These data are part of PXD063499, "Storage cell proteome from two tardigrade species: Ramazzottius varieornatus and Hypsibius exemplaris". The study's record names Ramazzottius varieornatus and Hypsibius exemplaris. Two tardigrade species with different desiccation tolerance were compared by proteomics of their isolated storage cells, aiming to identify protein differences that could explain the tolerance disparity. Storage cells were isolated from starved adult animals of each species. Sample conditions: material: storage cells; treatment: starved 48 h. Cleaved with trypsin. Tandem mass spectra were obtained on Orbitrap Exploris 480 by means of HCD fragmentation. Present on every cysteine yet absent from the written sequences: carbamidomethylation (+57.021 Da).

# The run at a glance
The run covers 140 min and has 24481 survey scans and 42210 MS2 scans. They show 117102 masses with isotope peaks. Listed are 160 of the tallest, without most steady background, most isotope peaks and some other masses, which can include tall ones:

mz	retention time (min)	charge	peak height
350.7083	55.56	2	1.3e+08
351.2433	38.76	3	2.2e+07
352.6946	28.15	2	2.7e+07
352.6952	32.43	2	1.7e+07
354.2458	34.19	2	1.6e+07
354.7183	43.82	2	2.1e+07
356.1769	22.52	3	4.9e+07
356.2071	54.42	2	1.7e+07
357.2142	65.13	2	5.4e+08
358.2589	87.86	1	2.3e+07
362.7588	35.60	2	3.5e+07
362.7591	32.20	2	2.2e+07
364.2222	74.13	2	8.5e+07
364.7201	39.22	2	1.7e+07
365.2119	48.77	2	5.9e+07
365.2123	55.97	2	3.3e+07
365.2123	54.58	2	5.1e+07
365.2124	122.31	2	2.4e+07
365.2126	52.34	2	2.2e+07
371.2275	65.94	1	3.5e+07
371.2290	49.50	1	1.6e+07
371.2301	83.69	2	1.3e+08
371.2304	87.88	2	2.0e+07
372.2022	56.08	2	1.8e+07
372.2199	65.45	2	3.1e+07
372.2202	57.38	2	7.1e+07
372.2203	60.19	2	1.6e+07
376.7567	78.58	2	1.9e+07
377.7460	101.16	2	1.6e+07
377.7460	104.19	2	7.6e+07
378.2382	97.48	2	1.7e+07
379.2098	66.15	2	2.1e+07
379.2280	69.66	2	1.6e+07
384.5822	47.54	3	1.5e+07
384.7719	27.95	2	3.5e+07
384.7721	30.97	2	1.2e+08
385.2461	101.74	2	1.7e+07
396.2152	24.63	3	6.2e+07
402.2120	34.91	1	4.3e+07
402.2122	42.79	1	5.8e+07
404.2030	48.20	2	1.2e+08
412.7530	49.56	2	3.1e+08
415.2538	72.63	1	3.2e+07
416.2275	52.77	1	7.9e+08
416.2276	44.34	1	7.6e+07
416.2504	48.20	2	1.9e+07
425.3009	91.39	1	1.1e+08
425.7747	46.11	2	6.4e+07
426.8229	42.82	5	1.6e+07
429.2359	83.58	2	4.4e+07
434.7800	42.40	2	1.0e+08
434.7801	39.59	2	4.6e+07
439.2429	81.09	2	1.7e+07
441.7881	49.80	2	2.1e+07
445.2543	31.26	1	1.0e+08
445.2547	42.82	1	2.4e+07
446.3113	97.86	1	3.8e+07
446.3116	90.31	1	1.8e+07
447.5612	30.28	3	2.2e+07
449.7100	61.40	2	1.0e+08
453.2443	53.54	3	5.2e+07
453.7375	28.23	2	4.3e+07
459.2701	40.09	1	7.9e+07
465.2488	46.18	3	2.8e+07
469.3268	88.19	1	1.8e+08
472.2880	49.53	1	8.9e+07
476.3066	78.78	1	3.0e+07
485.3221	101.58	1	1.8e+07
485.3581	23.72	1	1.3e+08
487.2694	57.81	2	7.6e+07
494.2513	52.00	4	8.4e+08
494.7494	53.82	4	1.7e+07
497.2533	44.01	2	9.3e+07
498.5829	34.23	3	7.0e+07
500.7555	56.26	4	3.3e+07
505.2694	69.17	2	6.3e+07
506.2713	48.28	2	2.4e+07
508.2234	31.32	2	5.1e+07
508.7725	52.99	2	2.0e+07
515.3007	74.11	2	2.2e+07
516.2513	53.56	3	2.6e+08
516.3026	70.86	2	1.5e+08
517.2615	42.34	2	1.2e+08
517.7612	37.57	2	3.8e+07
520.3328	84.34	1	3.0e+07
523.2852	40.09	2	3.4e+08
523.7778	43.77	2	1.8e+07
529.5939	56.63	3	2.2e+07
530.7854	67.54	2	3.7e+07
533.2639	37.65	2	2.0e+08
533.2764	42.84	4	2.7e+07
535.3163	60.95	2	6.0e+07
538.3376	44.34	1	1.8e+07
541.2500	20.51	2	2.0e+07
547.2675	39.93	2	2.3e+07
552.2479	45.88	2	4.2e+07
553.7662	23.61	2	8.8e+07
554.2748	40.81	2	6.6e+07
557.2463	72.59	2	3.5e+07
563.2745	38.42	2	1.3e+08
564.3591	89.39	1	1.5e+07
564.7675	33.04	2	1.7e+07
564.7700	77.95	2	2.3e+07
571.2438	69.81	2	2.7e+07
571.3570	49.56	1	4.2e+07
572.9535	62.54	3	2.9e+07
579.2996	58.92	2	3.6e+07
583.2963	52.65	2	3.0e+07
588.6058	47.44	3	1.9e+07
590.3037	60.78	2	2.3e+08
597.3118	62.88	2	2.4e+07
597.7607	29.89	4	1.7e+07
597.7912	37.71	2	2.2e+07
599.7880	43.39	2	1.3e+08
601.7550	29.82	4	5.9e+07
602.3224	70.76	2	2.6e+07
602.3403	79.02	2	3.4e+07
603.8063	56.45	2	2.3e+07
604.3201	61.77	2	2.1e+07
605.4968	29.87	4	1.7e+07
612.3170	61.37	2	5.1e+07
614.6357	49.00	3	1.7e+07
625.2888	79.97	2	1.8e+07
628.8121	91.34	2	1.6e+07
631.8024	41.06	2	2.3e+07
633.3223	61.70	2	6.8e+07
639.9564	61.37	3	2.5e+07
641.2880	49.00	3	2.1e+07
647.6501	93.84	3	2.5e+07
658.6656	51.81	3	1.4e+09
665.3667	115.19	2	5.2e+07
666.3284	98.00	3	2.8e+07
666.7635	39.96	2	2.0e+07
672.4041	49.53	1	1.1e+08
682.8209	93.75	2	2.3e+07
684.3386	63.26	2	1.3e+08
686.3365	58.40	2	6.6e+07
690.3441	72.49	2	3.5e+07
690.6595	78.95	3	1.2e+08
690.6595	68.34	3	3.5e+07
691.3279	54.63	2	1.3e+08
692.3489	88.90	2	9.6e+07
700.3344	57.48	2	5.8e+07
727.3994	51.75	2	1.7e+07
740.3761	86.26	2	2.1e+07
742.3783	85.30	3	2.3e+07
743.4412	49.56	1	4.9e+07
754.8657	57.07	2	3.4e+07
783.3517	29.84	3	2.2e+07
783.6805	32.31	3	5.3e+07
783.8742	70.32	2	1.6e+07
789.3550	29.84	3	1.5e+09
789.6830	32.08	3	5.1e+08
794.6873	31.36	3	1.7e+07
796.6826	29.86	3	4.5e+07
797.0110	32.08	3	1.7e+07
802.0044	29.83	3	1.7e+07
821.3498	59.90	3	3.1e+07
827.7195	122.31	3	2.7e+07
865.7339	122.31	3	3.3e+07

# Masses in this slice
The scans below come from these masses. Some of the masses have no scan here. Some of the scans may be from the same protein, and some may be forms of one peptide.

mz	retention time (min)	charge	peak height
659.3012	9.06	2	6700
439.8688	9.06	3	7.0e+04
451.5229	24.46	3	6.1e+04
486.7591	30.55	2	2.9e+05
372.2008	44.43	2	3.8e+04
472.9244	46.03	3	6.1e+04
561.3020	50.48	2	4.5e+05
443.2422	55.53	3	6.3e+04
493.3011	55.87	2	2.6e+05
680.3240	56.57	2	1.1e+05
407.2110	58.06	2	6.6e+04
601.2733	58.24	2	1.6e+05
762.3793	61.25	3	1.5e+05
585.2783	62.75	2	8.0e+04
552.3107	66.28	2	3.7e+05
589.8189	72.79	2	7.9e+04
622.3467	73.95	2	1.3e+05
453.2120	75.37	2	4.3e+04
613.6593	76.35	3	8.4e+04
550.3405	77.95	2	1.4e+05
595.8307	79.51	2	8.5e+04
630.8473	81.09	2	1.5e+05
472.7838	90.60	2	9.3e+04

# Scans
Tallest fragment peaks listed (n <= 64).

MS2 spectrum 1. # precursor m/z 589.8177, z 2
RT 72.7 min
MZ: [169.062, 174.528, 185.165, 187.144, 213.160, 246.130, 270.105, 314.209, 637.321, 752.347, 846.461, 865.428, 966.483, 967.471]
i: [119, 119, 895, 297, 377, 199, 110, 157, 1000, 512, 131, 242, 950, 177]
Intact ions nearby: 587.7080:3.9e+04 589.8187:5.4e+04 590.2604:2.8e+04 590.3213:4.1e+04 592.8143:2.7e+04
ID: VLTIDPTEYK [very likely]
Peak labels:
637.32	y5
752.35	y6
865.43	y7
966.48	y8
213.16	b2
314.21	b3
185.17	a2

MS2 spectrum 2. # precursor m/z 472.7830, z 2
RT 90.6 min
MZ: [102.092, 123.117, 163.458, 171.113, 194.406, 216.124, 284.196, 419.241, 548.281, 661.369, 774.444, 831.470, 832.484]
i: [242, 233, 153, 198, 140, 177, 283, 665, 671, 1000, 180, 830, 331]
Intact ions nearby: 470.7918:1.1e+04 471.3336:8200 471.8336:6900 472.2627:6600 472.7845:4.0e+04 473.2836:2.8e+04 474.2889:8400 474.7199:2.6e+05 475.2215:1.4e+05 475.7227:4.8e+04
ID: LGILEPFR [near certain]
Peak labels:
419.24	y3
548.28	y4
661.37	y5
774.44	y6
831.47	y7
171.11	b2
284.20	b3

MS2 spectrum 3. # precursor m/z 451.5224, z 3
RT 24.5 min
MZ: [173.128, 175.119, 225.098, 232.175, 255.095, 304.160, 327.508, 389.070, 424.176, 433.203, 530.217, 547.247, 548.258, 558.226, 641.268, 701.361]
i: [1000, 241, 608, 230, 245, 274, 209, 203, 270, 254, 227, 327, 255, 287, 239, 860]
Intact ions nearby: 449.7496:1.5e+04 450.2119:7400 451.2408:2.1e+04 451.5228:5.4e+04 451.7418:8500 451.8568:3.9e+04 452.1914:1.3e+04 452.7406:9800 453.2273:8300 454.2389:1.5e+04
ID: SHAFDTM[Oxidation]NEER [very likely]
Peak labels:
175.12	y1
304.16	y2
433.20	y3
547.25	y4
225.10	b2
558.23	b5
530.22	y4-NH3
641.27	b6-H2O

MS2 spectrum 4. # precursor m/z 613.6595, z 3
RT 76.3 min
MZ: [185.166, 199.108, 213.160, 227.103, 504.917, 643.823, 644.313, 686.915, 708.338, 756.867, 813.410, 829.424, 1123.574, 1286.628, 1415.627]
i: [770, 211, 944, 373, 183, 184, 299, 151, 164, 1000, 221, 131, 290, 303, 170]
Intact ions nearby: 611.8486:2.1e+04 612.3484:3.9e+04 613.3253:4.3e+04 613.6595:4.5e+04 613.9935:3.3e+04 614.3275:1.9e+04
ID: VLLPEYGGTKVEFEEK with an M+1 precursor [very likely]
Peak labels:
1123.57	y10
1286.63	y11
643.82	y11++
708.34	y12++
756.87	y13++
504.92	y13+++
813.41	y14++
213.16	b2
185.17	a2
199.11	int PE-CO
227.10	int PE

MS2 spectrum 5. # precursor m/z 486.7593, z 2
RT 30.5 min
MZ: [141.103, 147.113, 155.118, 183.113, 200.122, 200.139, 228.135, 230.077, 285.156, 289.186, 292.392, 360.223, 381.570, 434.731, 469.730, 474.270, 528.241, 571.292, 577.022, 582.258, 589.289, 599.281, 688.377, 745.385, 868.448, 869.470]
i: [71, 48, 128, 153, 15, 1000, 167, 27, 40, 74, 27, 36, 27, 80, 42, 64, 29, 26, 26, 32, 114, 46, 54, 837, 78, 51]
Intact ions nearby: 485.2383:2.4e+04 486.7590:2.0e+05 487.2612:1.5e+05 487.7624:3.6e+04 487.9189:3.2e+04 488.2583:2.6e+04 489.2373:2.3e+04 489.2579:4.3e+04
ID: NIGVDNAAAK [near certain]
Peak labels:
147.11	y1
289.19	y3
360.22	y4
474.27	y5
589.29	y6
745.39	y8
228.14	b2
285.16	b3
571.29	y6-H2O
200.14	a2
230.08	int DN

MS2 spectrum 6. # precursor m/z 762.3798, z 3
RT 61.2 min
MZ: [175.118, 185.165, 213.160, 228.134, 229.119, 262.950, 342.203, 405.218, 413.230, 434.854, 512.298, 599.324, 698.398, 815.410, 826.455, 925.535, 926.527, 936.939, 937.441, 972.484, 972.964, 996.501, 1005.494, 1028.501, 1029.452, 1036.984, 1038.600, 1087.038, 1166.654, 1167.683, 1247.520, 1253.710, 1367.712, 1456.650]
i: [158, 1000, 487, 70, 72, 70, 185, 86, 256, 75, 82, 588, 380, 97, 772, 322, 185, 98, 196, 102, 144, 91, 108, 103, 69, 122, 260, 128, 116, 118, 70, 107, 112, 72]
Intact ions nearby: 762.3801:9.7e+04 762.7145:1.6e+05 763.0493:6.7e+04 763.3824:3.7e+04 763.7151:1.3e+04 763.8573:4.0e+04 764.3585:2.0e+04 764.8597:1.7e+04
ID: LVEAEDNM[Oxidation]NSQLVQVSVTHR [near certain]
Peak labels:
175.12	y1
413.23	y3
512.30	y4
599.32	y5
698.40	y6
826.46	y7
925.54	y8
1038.60	y9
1166.65	y10
1253.71	y11
1367.71	y12
936.94	y16++
972.48	y17++
1036.98	y18++
213.16	b2
342.20	b3
1247.52	b11
405.22	y7-NH3++
185.17	a2
228.13	int VQ
229.12	int VE
937.44	y16++ isotope

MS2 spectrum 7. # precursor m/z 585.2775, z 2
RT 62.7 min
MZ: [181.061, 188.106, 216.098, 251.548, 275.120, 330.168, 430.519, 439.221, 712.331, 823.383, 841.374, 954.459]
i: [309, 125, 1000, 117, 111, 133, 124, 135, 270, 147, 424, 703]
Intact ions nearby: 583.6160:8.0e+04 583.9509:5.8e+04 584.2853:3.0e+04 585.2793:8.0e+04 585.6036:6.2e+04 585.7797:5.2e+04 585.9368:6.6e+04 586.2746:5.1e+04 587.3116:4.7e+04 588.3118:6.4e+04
ID: SQIESWYEK [near certain]
Peak labels:
439.22	y3
712.33	y5
841.37	y6
954.46	y7
216.10	b2
330.17	int IES

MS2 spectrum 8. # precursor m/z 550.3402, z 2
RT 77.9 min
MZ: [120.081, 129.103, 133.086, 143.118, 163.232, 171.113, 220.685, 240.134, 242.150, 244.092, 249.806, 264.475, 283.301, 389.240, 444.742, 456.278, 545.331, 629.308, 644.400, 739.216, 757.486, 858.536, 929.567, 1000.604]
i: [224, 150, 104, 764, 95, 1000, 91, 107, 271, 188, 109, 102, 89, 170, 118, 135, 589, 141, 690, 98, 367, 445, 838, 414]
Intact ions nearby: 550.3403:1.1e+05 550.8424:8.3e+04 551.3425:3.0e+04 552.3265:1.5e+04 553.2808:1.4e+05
ID: VAATLVGVLEK [near certain]
Peak labels:
389.24	y3
545.33	y5
644.40	y6
757.49	y7
858.54	y8
929.57	y9
1000.60	y10
171.11	b2
242.15	b3
456.28	b5
129.10	y1-H2O
143.12	a2

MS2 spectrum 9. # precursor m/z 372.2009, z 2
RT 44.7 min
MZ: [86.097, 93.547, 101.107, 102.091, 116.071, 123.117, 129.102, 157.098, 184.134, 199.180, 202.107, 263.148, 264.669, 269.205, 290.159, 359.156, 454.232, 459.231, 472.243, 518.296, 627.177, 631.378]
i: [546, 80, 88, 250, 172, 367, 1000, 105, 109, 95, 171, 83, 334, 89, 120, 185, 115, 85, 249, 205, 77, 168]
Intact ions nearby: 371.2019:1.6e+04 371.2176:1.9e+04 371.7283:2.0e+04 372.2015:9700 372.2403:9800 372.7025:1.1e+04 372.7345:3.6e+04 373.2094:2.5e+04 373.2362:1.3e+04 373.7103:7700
ID: unknown

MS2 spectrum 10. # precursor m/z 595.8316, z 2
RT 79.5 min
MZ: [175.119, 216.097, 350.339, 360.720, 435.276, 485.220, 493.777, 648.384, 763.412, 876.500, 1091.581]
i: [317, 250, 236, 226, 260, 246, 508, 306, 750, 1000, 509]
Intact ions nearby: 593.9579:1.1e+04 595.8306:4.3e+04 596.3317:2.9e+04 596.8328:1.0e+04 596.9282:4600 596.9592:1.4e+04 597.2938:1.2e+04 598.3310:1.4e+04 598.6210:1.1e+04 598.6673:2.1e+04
ID: VSQLDNVFIR [near certain]
Peak labels:
175.12	y1
435.28	y3
648.38	y5
763.41	y6
876.50	y7
1091.58	y9
493.78	y8-H2O++
216.10	int SQ

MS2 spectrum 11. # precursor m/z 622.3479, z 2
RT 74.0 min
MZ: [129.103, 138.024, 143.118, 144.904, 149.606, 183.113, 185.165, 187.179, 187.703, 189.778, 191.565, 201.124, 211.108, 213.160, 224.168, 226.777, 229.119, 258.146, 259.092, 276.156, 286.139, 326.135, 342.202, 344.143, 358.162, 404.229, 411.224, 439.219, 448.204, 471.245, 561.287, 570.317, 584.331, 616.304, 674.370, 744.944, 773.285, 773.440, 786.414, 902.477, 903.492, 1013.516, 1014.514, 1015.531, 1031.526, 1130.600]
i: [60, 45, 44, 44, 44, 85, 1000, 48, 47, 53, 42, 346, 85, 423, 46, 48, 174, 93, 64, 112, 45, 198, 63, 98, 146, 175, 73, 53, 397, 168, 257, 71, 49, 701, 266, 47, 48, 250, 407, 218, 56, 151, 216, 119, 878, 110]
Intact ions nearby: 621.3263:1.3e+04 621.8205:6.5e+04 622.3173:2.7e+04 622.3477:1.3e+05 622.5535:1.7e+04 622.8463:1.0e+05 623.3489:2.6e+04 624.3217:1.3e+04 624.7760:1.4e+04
ID: LVEEVLIGDEK [very likely]
Peak labels:
276.16	y2
448.20	y4
561.29	y5
674.37	y6
773.44	y7
902.48	y8
1031.53	y9
1130.60	y10
213.16	b2
342.20	b3
471.25	b4
570.32	b5
129.10	y1-H2O
258.15	y2-H2O
1013.52	y9-H2O
185.17	a2
201.12	int VE-CO
211.11	int VE-H2O
229.12	int VE
259.09	int EE
286.14	int IGD
358.16	int VEE

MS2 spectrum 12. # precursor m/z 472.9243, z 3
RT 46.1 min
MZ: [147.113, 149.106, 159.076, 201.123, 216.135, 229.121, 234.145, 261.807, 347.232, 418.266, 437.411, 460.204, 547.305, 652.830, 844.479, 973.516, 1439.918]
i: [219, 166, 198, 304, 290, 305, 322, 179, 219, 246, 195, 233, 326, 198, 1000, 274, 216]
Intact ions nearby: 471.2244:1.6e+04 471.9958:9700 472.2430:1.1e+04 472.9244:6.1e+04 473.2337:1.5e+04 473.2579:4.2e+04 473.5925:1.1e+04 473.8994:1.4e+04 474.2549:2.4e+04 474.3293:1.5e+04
ID: IDSKEPTVEALSK [near certain]
Peak labels:
147.11	y1
234.15	y2
347.23	y3
418.27	y4
547.31	y5
844.48	y8
973.52	y9
229.12	b2
216.14	y2-H2O
201.12	a2
460.20	int DSKE

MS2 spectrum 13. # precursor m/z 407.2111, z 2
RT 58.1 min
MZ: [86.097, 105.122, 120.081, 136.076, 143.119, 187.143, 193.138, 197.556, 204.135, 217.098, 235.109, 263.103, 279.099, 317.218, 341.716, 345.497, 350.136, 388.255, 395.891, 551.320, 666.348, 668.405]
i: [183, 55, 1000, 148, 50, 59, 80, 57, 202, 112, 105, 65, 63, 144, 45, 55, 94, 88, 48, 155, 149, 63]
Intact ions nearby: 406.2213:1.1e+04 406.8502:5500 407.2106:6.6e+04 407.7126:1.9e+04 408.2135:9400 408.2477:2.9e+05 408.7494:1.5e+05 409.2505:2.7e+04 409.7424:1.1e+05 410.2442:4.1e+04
ID: FDYALGK [very likely]
Peak labels:
204.14	y2
317.22	y3
388.26	y4
551.32	y5
666.35	y6
263.10	b2
235.11	a2
279.10	int DY
350.14	int DYA
86.10	L/I immonium
120.08	F immonium
136.08	Y immonium

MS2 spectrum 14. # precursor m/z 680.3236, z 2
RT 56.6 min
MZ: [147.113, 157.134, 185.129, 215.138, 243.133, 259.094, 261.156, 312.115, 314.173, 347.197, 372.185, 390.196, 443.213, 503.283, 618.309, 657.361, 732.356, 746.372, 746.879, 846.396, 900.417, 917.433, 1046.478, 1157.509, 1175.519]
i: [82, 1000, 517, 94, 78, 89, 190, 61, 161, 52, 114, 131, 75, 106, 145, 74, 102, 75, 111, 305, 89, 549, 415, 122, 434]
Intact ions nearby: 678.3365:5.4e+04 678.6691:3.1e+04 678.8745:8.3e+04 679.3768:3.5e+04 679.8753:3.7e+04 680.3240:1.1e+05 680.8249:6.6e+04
ID: ALEEANNDLENK [near certain]
Peak labels:
147.11	y1
261.16	y2
390.20	y3
503.28	y4
618.31	y5
732.36	y6
846.40	y7
917.43	y8
1046.48	y9
1175.52	y10
185.13	b2
314.17	b3
443.21	b4
372.19	y3-H2O
1157.51	y10-H2O
157.13	a2
215.14	int LE-CO
243.13	int LE
259.09	int EE

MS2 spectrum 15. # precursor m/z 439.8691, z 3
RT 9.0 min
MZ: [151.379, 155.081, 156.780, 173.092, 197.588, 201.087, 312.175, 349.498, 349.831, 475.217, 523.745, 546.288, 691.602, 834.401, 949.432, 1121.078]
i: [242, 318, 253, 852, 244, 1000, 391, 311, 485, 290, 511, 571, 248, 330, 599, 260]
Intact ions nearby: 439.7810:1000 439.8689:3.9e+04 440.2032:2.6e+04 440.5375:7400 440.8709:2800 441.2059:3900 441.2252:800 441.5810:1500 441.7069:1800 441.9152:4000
ID: AEAPDSSNPHHR [near certain]
Peak labels:
312.18	y2
546.29	y4
834.40	y7
949.43	y8
475.22	y8++
523.75	y9++
349.50	y9+++
201.09	b2
173.09	a2

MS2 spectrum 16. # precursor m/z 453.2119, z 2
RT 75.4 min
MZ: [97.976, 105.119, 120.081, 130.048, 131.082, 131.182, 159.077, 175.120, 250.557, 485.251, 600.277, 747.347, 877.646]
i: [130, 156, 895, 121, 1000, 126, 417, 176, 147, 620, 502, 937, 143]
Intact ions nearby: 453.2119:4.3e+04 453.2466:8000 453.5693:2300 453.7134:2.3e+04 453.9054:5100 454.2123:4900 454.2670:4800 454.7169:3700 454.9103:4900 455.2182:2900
ID: SAFDFYR [likely]
Peak labels:
175.12	y1
485.25	y3
600.28	y4
747.35	y5
159.08	b2
131.08	a2
120.08	F immonium

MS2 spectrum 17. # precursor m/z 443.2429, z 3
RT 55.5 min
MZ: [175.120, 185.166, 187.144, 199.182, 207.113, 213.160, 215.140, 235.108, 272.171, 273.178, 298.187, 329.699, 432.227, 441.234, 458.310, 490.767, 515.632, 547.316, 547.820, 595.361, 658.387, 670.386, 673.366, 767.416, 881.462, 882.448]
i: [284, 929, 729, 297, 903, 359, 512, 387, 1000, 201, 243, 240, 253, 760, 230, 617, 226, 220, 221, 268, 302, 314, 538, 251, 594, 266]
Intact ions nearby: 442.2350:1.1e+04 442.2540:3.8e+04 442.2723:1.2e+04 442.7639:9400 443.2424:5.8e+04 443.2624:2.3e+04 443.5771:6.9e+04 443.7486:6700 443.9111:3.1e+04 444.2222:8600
ID: YAIVNGDHGIIR [near certain]
Peak labels:
175.12	y1
458.31	y4
298.19	y5++
767.42	y7
881.46	y8
441.23	y8++
490.77	y9++
547.32	y10++
235.11	b2
432.23	y8-H2O++
207.11	a2
185.17	int IV-CO
213.16	int IV
547.82	y10++ isotope

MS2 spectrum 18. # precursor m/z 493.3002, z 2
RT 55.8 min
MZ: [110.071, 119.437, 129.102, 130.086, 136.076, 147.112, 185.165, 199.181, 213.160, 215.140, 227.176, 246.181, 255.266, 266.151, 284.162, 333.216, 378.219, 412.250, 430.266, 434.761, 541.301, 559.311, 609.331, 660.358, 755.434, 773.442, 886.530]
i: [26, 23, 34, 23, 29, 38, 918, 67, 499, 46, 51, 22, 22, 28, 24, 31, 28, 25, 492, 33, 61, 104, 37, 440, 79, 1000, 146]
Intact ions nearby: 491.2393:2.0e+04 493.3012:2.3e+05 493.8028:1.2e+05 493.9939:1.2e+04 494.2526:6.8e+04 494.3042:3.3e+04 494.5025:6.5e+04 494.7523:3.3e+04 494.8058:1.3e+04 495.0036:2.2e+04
ID: VLLTEPSVK [near certain]
Peak labels:
147.11	y1
246.18	y2
333.22	y3
430.27	y4
559.31	y5
660.36	y6
773.44	y7
886.53	y8
213.16	b2
129.10	y1-H2O
130.09	y1-NH3
412.25	y4-H2O
541.30	y5-H2O
755.43	y7-H2O
378.22	y7-H2O++
434.76	y8-H2O++
185.17	a2
199.18	int LL-CO
215.14	int LT
227.18	int LL
266.15	int PSV-H2O
284.16	int PSV

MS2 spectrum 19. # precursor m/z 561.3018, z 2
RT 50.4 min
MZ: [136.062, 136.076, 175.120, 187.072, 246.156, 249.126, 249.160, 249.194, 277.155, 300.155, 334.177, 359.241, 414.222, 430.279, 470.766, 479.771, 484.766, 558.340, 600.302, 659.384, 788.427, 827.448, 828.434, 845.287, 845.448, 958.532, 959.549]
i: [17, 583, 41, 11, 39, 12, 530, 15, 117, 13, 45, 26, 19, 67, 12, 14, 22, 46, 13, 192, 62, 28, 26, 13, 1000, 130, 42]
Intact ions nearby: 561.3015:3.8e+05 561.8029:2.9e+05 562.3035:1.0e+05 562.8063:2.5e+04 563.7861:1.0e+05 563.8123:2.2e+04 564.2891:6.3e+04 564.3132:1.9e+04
ID: YLGETQAIAR [near certain]
Peak labels:
175.12	y1
246.16	y2
359.24	y3
430.28	y4
558.34	y5
659.38	y6
788.43	y7
845.45	y8
958.53	y9
479.77	y9++
277.16	b2
334.18	b3
414.22	y8-H2O++
470.77	y9-H2O++
249.16	a2
187.07	int GE
300.16	int LGE
136.08	Y immonium

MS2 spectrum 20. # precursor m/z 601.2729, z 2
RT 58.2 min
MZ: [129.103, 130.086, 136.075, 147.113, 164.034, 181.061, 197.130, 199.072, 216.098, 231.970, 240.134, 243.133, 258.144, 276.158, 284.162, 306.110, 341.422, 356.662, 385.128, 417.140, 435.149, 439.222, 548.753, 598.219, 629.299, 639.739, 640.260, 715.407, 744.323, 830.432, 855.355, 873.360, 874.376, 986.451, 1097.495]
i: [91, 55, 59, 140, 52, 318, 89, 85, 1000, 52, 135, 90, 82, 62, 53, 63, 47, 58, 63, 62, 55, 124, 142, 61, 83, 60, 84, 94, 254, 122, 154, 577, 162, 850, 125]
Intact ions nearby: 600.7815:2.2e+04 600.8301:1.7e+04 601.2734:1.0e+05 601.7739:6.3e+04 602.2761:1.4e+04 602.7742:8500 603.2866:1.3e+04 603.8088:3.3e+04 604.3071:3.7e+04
Compared with scan 7, the neutral mass is about 31.99 Da heavier. The peaks in common include scan 7's b2 and y3. Shifted by that mass: scan 7's y5 to 744.32, y6 to 873.36, y7 to 986.45.
ID: SQIESW[Dioxidation]YEK [very likely]
Peak labels:
147.11	y1
276.16	y2
439.22	y3
744.32	y5
873.36	y6
986.45	y7
216.10	b2
129.10	y1-H2O
130.09	y1-NH3
258.14	y2-H2O
640.26	y4-NH3
855.36	y6-H2O
1097.50	y8-NH3
548.75	y8-H2O++
199.07	b2-NH3
243.13	int IE
306.11	int SW[Dioxidation]
417.14	int ESW[Dioxidation]-H2O
435.15	int ESW[Dioxidation]
598.22	int ESW[Dioxidation]Y
136.08	Y immonium

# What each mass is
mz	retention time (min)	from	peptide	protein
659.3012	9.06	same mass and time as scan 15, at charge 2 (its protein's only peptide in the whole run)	AEAPDSSNPHHR	Cystathionine beta-synthase (A0A1W0X7Q8) (rests on one peptide)
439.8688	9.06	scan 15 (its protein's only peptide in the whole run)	AEAPDSSNPHHR	Cystathionine beta-synthase (A0A1W0X7Q8) (rests on one peptide)
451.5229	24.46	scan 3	SHAFDTM[Oxidation]NEER	Apple domain-containing protein (A0A1W0WDI1)
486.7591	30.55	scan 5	NIGVDNAAAK	T-complex protein 1 subunit beta (A0A1W0WTF8)
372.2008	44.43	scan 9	not assigned	-
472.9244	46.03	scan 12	IDSKEPTVEALSK	Leupaxin (A0A1W0X0L2)
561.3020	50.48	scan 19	YLGETQAIAR	glutathione transferase (A0A1W0WEE8)
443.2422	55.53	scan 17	YAIVNGDHGIIR	Coatomer subunit alpha (A0A1W0WQG3)
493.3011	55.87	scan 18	VLLTEPSVK	Leupaxin (A0A1W0X0L2)
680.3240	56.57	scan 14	ALEEANNDLENK	-
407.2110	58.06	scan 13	FDYALGK	Apple domain-containing protein (A0A1W0WDI1)
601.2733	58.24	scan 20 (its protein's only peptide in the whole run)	SQIESW[Dioxidation]YEK	Translocator protein (A0A9X6NNP0) (rests on one peptide)
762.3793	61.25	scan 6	LVEAEDNM[Oxidation]NSQLVQVSVTHR	Small nuclear ribonucleoprotein Sm D3 (A0A9X6NKN3)
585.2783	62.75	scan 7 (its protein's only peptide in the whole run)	SQIESWYEK	Translocator protein (A0A9X6NNP0) (rests on one peptide)
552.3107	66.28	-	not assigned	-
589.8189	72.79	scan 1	VLTIDPTEYK	Coatomer subunit alpha (A0A1W0WQG3)
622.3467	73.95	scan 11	LVEEVLIGDEK	T-complex protein 1 subunit beta (A0A1W0WTF8)
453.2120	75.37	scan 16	SAFDFYR (uncertain)	Apple domain-containing protein (A0A1W0WDI1), if the peptide is right
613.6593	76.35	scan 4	VLLPEYGGTKVEFEEK with an M+1 precursor	10 kDa heat shock protein, mitochondrial (A0A1W0WVG0)
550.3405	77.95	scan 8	VAATLVGVLEK	glutathione transferase (A0A1W0WEE8)
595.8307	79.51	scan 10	VSQLDNVFIR	Small nuclear ribonucleoprotein Sm D3 (A0A9X6NKN3)
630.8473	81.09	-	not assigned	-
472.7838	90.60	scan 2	LGILEPFR	T-complex protein 1 subunit beta (A0A1W0WTF8)

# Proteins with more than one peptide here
- Scans 1 and 17: 2 peptides of Coatomer subunit alpha (BV898_08380, A0A1W0WQG3). These scans cover residues 556-567 and 594-603 of its 1220 residues.
- Scans 2, 5 and 11: 3 peptides of T-complex protein 1 subunit beta (BV898_07507, A0A1W0WTF8). These scans cover residues 70-79, 345-355 and 488-495 of its 533 residues.
- Scans 3 and 13: 2 peptides of Apple domain-containing protein (BV898_12467, A0A1W0WDI1). These scans cover residues 74-80 and 655-665 of its 853 residues. Scan 16 may belong here too.
- Scans 6 and 10: 2 peptides of Small nuclear ribonucleoprotein Sm D3 (BV898_15699, A0A9X6NKN3). These scans cover residues 32-51 and 55-64 of its 142 residues.
- Scans 8 and 19: 2 peptides of glutathione transferase (BV898_12189, A0A1W0WEE8). These scans cover residues 72-81 and 141-151 of its 626 residues.
- Scans 12 and 18: 2 peptides of Leupaxin (BV898_05110, A0A1W0X0L2). These scans cover residues 18-30 and 207-215 of its 325 residues.